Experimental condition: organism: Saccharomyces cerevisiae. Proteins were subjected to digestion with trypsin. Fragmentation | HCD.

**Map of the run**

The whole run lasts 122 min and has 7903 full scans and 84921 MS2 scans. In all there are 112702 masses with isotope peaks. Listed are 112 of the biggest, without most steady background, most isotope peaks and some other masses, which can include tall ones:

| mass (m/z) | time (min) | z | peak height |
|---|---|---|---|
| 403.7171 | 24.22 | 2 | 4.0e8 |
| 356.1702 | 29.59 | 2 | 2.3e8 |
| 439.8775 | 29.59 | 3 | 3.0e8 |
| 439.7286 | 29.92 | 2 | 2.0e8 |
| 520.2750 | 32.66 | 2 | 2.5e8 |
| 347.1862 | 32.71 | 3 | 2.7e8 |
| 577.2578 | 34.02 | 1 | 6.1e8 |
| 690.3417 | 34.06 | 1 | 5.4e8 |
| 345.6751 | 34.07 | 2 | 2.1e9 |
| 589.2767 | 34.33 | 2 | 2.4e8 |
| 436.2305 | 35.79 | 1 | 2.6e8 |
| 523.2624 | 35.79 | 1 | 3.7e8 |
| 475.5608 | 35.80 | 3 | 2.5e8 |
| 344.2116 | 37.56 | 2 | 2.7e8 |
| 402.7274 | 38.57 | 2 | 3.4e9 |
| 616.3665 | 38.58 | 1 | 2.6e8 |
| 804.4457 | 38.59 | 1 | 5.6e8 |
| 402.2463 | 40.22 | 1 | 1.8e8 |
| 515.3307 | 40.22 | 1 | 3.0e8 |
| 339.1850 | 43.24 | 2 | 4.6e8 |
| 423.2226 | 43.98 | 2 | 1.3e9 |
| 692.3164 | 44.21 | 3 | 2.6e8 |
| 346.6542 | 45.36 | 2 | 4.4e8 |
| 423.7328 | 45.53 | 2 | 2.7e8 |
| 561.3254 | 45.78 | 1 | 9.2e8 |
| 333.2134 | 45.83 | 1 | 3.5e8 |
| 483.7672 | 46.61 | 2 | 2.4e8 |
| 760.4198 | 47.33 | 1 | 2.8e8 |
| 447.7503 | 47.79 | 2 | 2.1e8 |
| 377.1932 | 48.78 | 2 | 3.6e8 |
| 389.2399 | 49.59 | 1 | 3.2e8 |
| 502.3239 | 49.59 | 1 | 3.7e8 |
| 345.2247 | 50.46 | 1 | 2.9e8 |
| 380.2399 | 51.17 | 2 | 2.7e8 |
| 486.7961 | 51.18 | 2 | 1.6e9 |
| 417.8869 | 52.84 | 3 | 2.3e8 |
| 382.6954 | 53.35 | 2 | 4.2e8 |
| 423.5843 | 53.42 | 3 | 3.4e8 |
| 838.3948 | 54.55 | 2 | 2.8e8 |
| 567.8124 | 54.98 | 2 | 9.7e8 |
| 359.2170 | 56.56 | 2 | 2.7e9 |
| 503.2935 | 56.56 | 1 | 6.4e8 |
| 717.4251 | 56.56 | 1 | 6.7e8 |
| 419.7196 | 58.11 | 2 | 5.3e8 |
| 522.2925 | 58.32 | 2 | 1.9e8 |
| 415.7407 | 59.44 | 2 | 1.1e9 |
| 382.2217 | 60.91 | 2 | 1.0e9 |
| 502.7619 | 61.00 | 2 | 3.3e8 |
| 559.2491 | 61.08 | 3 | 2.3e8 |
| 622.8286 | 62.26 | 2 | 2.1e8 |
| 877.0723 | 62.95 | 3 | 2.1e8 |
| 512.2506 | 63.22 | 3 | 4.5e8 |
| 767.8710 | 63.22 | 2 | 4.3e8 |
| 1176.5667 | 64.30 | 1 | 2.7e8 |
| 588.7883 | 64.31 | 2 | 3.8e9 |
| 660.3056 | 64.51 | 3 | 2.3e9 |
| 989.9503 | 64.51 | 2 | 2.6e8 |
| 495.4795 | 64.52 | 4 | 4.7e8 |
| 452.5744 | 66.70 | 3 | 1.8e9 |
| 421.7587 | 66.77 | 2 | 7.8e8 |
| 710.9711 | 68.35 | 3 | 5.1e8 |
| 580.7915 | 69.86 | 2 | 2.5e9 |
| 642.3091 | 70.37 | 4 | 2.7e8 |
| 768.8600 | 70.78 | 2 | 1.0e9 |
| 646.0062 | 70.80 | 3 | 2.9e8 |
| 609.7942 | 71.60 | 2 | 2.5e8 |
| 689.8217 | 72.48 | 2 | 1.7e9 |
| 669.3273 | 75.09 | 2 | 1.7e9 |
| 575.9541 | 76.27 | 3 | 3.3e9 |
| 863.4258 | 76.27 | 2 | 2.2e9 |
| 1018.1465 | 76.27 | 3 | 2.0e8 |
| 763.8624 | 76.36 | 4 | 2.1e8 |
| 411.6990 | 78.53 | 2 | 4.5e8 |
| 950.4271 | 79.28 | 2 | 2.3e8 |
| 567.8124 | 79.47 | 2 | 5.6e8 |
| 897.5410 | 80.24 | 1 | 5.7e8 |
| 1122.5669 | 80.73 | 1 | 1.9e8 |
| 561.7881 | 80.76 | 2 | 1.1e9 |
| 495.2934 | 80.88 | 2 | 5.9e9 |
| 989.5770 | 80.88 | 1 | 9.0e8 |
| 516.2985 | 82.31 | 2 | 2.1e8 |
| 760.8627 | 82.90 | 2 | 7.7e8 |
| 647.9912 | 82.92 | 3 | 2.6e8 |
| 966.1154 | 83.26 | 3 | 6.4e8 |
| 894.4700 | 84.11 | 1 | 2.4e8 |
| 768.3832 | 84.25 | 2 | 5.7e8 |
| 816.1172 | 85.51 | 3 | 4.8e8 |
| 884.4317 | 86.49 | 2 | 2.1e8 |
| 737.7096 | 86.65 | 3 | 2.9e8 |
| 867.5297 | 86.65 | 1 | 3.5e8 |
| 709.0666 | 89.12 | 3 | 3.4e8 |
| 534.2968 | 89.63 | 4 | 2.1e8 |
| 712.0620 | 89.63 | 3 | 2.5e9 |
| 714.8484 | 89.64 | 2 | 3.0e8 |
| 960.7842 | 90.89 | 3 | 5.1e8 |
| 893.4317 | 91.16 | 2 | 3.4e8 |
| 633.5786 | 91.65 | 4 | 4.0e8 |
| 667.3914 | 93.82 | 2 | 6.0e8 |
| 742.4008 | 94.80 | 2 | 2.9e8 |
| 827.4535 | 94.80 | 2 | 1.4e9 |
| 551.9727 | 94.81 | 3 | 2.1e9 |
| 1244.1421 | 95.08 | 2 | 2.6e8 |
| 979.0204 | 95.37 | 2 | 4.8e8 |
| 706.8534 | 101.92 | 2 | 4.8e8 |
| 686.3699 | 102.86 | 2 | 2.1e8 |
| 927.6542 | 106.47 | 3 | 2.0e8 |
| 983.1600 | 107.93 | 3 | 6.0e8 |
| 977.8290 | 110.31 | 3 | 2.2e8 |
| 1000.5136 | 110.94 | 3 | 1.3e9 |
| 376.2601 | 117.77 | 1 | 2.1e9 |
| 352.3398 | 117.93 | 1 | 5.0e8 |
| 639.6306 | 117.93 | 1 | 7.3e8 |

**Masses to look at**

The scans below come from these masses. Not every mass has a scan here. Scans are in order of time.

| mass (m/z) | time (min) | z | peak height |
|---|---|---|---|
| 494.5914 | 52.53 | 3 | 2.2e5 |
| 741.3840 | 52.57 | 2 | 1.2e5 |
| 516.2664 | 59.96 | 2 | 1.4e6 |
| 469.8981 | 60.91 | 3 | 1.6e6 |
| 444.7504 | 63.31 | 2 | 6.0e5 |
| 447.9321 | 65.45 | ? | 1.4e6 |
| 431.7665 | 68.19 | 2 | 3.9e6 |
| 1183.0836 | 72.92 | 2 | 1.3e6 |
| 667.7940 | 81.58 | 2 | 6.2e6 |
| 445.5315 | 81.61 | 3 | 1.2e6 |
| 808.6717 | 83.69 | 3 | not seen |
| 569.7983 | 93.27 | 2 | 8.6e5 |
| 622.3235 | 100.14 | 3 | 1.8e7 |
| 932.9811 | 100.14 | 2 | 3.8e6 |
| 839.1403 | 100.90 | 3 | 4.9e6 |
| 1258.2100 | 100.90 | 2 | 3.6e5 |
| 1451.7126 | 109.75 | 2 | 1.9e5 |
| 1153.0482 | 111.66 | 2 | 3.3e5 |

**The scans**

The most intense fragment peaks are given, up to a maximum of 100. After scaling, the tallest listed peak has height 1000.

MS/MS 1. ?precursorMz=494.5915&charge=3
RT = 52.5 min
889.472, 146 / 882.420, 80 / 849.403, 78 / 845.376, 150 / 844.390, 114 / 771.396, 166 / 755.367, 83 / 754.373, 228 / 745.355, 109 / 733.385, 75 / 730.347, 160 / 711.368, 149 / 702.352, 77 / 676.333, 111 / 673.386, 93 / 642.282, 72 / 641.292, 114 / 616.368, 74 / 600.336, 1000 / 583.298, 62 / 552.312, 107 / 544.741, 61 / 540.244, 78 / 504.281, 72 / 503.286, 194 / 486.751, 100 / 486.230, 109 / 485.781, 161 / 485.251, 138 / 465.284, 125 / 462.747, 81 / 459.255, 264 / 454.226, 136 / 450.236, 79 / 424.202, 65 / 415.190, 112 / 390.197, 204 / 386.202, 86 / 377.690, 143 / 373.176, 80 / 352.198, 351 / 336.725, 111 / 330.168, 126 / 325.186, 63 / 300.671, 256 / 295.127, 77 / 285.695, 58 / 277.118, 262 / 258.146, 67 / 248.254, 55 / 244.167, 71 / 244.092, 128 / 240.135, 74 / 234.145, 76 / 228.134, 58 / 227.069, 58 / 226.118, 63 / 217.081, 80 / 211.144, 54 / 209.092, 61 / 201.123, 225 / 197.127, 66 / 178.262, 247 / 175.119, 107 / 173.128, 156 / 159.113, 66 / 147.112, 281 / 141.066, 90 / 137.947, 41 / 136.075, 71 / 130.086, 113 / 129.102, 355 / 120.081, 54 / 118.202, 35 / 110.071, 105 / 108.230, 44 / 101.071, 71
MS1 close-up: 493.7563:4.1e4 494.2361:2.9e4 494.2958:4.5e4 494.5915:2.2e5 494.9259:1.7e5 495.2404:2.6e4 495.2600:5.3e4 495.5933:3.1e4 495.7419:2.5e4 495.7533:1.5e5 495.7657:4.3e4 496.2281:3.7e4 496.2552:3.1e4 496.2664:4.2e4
Peak annotations: 147.112 is y1 +K; 390.197 is y3 +NE; 503.286 is y4 +I; 600.336 is y5 +P; 300.671 is y5^2; 352.198 is b3 +ITH; 465.284 is b4 +I; 552.312 is b5 +S; 754.373 is b7 +SD; 377.690 is b7^2; 882.420 is b8 +Q; 129.102 is y1-18; 130.086 is y1-17; 258.146 is y2-18; 373.176 is y3-17; 711.368 is y6-17; 676.333 is y12-17^2; 197.127 is b2-18; 325.186 is int(PIN); 454.226 is int(DQPI); 101.071 is immonium Q; 110.071 is immonium H
Candidate peptides:
1. ITHISSDQPINEK (prob. 99%)

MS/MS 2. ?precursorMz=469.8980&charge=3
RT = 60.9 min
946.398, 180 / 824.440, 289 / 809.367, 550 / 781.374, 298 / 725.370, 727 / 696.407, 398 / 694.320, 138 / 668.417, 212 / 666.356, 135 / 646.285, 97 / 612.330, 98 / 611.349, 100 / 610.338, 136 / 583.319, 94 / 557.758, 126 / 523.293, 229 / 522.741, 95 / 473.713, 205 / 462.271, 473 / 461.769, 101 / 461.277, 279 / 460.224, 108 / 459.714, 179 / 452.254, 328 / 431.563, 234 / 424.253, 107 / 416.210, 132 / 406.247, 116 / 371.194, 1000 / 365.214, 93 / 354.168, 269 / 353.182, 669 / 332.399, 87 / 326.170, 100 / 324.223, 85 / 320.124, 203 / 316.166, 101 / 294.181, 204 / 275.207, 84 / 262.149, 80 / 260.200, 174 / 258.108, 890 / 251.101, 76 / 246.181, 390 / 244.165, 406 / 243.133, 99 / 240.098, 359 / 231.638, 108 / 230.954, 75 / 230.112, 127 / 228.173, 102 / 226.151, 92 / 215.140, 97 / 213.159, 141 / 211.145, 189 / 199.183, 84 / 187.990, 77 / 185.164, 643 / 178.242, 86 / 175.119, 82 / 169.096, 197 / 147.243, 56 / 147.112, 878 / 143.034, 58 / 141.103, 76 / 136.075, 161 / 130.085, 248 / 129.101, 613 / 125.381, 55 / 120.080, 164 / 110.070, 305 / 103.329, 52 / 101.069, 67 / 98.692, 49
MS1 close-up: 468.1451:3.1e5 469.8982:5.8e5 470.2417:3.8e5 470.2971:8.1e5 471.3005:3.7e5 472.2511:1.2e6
Peak annotations: 147.112 is y1 +K; 294.181 is y2 +F; 365.214 is y3 +A; 462.271 is y4 +P; 231.638 is y4^2; 646.285 is b6; 809.367 is b7 +Y; 946.398 is b8 +H; 473.713 is b8^2; 557.758 is b10^2 +PA; 129.101 is y1-18; 130.085 is y1-17; 251.101 is a2; 316.166 is int(PAF); 110.070 is immonium H; 120.080 is immonium F; 136.075 is immonium Y
Candidate peptides:
1. DYRPGGYHPAFK (prob. 99%)

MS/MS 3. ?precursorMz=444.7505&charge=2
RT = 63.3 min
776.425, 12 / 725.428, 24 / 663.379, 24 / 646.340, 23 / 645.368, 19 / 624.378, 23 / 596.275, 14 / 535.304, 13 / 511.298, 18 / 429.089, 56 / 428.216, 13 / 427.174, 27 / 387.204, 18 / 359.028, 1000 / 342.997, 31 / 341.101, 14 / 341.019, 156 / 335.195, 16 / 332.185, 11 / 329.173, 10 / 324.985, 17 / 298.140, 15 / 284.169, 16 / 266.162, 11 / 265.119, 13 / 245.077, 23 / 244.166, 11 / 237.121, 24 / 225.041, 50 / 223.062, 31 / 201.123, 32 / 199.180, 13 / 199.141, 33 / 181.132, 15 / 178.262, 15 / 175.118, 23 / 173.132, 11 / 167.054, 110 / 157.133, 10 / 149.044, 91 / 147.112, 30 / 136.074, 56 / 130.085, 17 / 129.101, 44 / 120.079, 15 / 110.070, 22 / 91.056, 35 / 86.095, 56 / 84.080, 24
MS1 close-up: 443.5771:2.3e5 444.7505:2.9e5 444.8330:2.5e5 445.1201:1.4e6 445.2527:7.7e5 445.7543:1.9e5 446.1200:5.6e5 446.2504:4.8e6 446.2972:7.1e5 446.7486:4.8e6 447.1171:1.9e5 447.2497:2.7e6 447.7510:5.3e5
Peak annotations: 147.112 is y1 +K; 284.169 is y2 +H; 511.298 is y4 +NL; 624.378 is y5 +I; 725.428 is y6 +T; 265.119 is b2 +YT; 129.101 is y1-18; 130.085 is y1-17; 266.162 is y2-18; 237.121 is a2; 84.080 is immonium K-17; 86.095 is immonium L/I; 110.070 is immonium H; 136.074 is immonium Y
Candidate peptides:
1. YTINLHK (prob. 40%)
2. YTINIHK (prob. 40%)

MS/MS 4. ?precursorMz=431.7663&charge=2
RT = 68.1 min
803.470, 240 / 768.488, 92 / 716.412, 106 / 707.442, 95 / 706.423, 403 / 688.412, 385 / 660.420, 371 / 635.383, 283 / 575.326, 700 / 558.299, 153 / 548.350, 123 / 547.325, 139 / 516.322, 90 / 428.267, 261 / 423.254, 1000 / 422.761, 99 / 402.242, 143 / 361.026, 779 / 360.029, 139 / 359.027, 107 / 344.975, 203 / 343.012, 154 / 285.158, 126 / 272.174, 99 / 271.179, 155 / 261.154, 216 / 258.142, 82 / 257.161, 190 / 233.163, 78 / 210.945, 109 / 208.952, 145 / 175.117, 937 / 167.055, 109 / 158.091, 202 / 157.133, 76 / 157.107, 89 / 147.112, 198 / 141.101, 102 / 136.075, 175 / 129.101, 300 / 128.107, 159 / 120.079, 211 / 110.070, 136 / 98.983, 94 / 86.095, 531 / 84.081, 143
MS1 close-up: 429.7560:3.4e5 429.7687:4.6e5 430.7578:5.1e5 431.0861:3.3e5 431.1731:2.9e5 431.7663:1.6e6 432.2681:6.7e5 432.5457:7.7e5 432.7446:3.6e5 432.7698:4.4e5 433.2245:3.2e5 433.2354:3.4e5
Peak annotations: 175.117 is y1 +R; 548.350 is y4 +LFL; 635.383 is y5 +S; 706.423 is y6 +A; 428.267 is b4; 575.326 is b5 +F; 688.412 is b6 +L; 157.107 is y1-18; 158.091 is y1-17; 271.179 is y2-17; 558.299 is b5-17; 660.420 is a6; 422.761 is precursor-18^2; 423.254 is precursor-17^2; 86.095 is immonium L/I; 120.079 is immonium F
Candidate peptides:
1. RASLFLR (prob. 99%)

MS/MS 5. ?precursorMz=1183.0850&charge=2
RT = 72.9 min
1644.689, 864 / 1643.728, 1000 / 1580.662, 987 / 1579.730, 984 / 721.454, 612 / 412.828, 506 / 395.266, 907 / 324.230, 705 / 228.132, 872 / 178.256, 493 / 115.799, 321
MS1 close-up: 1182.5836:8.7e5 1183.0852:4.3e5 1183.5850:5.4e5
Peak annotations: 1643.728 is y15; 228.132 is b2 +LN; 721.454 is b7; 324.230 is int(PLL); 395.266 is int(PLLA)
Candidate peptides:
1. LNVPLLAPM[Oxidation]SQSNTHESSHASK as its M+1 isotope (prob. 55%)

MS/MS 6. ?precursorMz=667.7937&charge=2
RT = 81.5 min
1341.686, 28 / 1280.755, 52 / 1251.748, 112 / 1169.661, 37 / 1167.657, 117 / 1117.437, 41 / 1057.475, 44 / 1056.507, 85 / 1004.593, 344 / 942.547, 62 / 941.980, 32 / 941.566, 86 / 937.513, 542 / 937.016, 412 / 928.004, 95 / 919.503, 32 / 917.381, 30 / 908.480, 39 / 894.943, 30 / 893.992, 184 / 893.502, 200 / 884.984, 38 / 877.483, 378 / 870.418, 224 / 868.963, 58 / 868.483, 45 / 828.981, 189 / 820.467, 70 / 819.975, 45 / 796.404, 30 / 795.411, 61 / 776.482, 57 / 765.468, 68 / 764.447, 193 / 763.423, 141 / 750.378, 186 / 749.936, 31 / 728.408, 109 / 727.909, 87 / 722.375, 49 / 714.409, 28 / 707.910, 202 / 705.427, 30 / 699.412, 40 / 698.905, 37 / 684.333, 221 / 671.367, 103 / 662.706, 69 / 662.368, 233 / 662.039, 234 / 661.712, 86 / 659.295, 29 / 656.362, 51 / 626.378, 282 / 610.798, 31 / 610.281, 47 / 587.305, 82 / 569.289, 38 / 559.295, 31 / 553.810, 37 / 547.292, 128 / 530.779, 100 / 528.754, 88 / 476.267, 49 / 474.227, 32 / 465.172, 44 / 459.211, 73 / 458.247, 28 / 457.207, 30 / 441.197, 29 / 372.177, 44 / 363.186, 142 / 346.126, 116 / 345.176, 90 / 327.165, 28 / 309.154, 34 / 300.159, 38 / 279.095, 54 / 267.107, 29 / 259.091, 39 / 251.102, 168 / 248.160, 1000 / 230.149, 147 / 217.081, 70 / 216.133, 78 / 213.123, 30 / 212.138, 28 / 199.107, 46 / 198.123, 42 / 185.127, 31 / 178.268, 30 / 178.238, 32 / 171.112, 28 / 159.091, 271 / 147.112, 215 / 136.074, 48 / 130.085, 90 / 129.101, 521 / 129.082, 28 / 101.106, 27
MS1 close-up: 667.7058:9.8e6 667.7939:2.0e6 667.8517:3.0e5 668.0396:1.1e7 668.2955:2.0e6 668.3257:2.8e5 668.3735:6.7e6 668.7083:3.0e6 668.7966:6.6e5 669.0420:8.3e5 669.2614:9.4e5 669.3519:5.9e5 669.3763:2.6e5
Peak annotations: 147.112 is y1 +K; 684.333 is y6; 870.418 is y7 +W; 1056.507 is y8 +W; 528.754 is y8^2; 610.281 is y9^2 +Y; 279.095 is b2 +DY; 465.172 is b3 +W; 1117.437 is b8; 129.101 is y1-18; 130.085 is y1-17; 251.102 is a2; 101.106 is immonium K; 136.074 is immonium Y; 159.091 is immonium W
Candidate peptides:
1. DYWWHEEAAK (prob. 90%)

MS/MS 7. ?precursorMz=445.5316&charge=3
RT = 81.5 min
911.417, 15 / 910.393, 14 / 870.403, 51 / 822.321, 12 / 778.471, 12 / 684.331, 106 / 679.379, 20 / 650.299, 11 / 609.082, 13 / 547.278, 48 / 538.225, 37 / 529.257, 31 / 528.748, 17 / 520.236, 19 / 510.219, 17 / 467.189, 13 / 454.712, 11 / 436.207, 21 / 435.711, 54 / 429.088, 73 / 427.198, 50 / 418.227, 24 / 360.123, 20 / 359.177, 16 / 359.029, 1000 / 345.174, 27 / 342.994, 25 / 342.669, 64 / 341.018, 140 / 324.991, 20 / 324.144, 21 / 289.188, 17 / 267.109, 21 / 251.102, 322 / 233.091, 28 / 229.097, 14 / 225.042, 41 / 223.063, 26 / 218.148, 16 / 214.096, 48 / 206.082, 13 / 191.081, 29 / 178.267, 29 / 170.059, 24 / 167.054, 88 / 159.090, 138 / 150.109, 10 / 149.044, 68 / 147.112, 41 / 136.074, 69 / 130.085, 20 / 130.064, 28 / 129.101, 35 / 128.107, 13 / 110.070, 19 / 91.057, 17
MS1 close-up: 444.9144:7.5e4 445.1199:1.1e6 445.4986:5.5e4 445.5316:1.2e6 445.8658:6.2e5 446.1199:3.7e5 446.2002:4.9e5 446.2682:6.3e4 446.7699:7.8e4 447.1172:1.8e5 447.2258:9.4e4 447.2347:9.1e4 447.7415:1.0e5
Same neutral mass as scan 6, at another charge and at about the same time. Recurring here: that scan's y1, y6, y7 and y8^2.
Peak annotations: 147.112 is y1 +K; 218.148 is y2 +A; 289.188 is y3 +A; 418.227 is y4 +E; 547.278 is y5 +E; 684.331 is y6 +H; 342.669 is y6^2; 870.403 is y7 +W; 435.711 is y7^2; 528.748 is y8^2 +W; 129.101 is y1-18; 130.085 is y1-17; 529.257 is y5-18; 427.198 is y7-17^2; 520.236 is y8-17^2; 251.102 is a2; 467.189 is int(HEEA); 110.070 is immonium H; 136.074 is immonium Y; 159.090 is immonium W
Candidate peptides:
1. DYWWHEEAAK (prob. 99%)

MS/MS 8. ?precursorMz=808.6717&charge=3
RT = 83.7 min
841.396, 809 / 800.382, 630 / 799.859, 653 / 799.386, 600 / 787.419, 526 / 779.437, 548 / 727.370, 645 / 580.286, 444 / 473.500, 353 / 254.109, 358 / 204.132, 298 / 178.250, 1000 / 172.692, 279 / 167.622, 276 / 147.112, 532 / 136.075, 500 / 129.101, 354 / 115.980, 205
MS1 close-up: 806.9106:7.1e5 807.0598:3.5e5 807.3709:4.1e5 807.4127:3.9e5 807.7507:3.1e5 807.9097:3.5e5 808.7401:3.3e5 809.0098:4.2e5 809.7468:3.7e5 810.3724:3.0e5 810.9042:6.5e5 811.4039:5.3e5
Peak annotations: no ion series assigned
Candidate peptides: unidentified

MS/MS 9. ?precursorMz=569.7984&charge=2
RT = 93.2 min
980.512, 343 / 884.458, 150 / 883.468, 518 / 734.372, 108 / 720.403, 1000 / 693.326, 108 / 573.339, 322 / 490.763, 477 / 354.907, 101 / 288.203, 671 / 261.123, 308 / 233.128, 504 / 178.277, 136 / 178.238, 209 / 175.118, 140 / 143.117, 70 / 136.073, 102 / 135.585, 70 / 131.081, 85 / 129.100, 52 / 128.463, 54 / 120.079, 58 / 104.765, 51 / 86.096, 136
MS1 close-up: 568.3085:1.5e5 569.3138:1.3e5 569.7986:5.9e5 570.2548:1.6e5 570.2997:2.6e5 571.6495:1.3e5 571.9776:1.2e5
Peak annotations: 175.118 is y1 +R; 288.203 is y2 +I; 573.339 is y5 +GLD; 720.403 is y6 +F; 883.468 is y7 +Y; 980.512 is y8 +P; 490.763 is y8^2; 131.081 is a2; 233.128 is int(PY-28); 261.123 is int(PY); 693.326 is int(PYFGLD); 86.096 is immonium L/I; 120.079 is immonium F; 136.073 is immonium Y
Candidate peptides:
1. GTPYFGLDIR (prob. 99%)

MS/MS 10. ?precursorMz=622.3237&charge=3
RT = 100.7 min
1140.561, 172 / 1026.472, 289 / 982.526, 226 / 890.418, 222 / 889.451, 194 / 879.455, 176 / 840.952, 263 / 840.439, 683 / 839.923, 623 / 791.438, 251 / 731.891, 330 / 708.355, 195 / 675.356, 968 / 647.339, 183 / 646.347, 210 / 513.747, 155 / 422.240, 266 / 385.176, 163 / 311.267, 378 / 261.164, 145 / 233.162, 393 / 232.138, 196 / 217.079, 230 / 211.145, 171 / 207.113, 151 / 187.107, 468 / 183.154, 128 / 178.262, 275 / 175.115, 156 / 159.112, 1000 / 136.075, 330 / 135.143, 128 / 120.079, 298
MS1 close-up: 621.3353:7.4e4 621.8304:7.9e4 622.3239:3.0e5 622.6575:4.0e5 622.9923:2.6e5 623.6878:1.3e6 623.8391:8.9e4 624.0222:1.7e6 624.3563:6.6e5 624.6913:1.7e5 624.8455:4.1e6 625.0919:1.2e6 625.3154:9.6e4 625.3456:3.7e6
Peak annotations: 232.138 is y2 +GR; 1026.472 is y8; 513.747 is y8^2; 675.356 is y11^2 +PIL; 731.891 is y12^2 +L; 839.923 is y14^2 +SE; 889.451 is y15^2 +V; 187.107 is b2 +SV; 385.176 is b4-18; 159.112 is a2; 211.145 is int(LP); 217.079 is int(SE)
Candidate peptides:
1. SVSELPILHQDWLN[Deamidated]GR (prob. 85%)

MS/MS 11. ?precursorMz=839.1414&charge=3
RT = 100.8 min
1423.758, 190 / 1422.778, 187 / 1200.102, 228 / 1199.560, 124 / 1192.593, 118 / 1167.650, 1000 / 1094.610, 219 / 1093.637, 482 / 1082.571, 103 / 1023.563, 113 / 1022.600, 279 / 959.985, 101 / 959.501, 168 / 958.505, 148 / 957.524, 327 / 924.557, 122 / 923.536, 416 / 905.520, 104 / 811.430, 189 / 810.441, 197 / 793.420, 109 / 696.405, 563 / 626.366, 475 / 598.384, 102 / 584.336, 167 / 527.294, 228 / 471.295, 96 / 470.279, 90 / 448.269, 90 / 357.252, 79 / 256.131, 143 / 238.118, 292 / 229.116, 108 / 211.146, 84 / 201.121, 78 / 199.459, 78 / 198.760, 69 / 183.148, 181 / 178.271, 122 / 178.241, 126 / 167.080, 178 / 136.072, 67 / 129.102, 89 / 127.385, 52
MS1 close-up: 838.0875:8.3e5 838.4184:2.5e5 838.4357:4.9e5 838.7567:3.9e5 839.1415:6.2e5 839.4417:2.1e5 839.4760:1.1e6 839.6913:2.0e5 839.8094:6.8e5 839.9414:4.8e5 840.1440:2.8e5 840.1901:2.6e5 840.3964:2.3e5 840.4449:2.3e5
Peak annotations: 357.252 is y3 +PLK; 471.295 is y4 +N; 696.405 is y6 +PQ; 810.441 is y7 +N; 957.524 is y8 +F; 1167.650 is y10 +PI; 584.336 is y10^2; 1422.778 is y13 +PSA; 527.294 is b4; 626.366 is b5 +V; 923.536 is b8 +PTV; 1022.600 is b9 +V; 1093.637 is b10 +A; 129.102 is y1-18; 793.420 is y7-17; 905.520 is b8-18; 183.148 is int(PI-28); 211.146 is int(PI); 238.118 is int(APS-18); 256.131 is int(APS)
Candidate peptides:
1. YIIHVPTVVAPSAPIFNPQNPLK (prob. 99%)

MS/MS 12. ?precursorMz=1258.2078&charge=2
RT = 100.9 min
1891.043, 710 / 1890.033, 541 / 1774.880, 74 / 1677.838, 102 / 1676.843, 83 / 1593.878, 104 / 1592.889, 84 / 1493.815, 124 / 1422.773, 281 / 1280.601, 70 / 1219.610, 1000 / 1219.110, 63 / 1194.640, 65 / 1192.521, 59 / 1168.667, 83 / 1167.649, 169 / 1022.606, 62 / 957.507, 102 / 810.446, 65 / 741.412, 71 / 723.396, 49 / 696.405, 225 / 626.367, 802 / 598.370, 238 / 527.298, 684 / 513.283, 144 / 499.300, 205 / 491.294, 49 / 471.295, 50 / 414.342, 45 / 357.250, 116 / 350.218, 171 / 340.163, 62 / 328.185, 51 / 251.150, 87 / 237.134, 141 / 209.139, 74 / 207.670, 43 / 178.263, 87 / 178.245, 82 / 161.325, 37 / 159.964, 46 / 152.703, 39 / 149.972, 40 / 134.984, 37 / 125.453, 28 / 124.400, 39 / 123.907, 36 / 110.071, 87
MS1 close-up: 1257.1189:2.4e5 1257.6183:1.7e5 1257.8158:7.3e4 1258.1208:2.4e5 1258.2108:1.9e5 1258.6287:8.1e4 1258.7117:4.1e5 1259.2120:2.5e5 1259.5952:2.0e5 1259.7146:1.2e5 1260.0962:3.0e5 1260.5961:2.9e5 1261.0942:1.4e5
Same neutral mass as scan 11, at another charge and at about the same time. Shared peaks include that scan's b9, y3, y4, y6, y7, y8, y10 and y13.
Peak annotations: 357.250 is y3 +PLK; 471.295 is y4 +N; 696.405 is y6 +PQ; 810.446 is y7 +N; 957.507 is y8 +F; 1167.649 is y10 +PI; 1422.773 is y13 +PSA; 1493.815 is y14 +A; 1592.889 is y15 +V; 1890.033 is y18 +PTV; 527.298 is b4; 626.367 is b5 +V; 1022.606 is b9; 499.300 is a4; 598.370 is a5; 209.139 is int(HV-28); 237.134 is int(HV); 251.150 is int(IH); 340.163 is int(NPQ); 350.218 is int(IHV); 110.071 is immonium H; 1891.043 is y18 13C
Candidate peptides:
1. YIIHVPTVVAPSAPIFNPQNPLK (prob. 99%)

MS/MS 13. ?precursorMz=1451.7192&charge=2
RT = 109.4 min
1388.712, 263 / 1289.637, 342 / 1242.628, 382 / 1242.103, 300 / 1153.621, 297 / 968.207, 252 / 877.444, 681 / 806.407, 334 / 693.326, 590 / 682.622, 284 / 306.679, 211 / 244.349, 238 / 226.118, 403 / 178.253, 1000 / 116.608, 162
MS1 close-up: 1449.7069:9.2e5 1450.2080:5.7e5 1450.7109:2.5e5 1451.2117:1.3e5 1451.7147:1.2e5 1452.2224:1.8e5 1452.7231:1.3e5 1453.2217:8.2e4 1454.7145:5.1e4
Peak annotations: 693.326 is y6; 806.407 is y7 +I; 877.444 is y8 +A; 1289.637 is y12; 1388.712 is y13 +V
Candidate peptides:
1. GYSLPQSVYGGIEYVQNAVAIGC[+71.0371]DVTK (prob. 60%)

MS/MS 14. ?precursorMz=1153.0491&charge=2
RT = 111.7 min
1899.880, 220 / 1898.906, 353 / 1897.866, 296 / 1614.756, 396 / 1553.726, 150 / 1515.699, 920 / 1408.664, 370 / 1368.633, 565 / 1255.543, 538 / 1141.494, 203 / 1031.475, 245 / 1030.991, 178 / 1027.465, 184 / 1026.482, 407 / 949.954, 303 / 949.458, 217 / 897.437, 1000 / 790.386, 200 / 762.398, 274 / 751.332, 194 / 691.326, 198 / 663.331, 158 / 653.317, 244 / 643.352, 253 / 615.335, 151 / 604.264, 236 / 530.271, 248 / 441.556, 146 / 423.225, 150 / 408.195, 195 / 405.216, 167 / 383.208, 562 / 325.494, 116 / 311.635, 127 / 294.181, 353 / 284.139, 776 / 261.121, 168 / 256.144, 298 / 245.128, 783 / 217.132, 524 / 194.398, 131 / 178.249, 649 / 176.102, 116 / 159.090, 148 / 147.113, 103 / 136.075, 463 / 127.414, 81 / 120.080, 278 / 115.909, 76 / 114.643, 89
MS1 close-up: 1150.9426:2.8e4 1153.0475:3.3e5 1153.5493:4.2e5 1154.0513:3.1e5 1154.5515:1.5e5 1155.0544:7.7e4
Peak annotations: 147.113 is y1 +K; 294.181 is y2 +F; 423.225 is y3 +E; 653.317 is y5 +TE; 897.437 is y7 +PF; 1026.482 is y8 +E; 1141.494 is y9 +D; 1255.543 is y10 +N; 1368.633 is y11 +L; 1515.699 is y12 +F; 1614.756 is y13 +V; 1897.866 is y15 +PW; 949.458 is y15^2; 1030.991 is y16^2 +Y; 245.128 is b2 +FP; 408.195 is b3 +Y; 691.326 is b5 +PW; 790.386 is b6 +V; 1408.664 is b11; 405.216 is y3-18; 217.132 is a2; 663.331 is a5; 762.398 is a6; 256.144 is int(PW-28); 284.139 is int(PW); 383.208 is int(PWV); 604.264 is int(PFTEE); 751.332 is int(PFTEEF); 120.080 is immonium F; 136.075 is immonium Y; 159.090 is immonium W; 949.954 is y15^2 13C
Candidate peptides:
1. FPYPWVFLNDEPFTEEFK (prob. 99%)

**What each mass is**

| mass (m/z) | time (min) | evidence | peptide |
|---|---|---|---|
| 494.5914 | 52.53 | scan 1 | ITHISSDQPINEK |
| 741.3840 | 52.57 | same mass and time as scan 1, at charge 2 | ITHISSDQPINEK |
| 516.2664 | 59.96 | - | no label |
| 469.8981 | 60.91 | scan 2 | DYRPGGYHPAFK |
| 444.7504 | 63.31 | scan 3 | YTINLHK (only a guess) |
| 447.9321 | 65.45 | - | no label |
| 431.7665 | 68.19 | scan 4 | RASLFLR |
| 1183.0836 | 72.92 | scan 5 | LNVPLLAPM[Oxidation]SQSNTHESSHASK as its M+1 isotope (uncertain) |
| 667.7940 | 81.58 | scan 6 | DYWWHEEAAK |
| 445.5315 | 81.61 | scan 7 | DYWWHEEAAK |
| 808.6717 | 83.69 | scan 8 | no label |
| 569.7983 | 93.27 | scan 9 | GTPYFGLDIR |
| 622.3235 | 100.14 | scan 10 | SVSELPILHQDWLN[Deamidated]GR |
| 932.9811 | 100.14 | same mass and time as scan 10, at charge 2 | SVSELPILHQDWLN[Deamidated]GR |
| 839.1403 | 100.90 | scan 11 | YIIHVPTVVAPSAPIFNPQNPLK |
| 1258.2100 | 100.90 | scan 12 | YIIHVPTVVAPSAPIFNPQNPLK |
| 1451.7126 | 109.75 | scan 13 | GYSLPQSVYGGIEYVQNAVAIGC[+71.0371]DVTK (uncertain) |
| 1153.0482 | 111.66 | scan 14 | FPYPWVFLNDEPFTEEFK |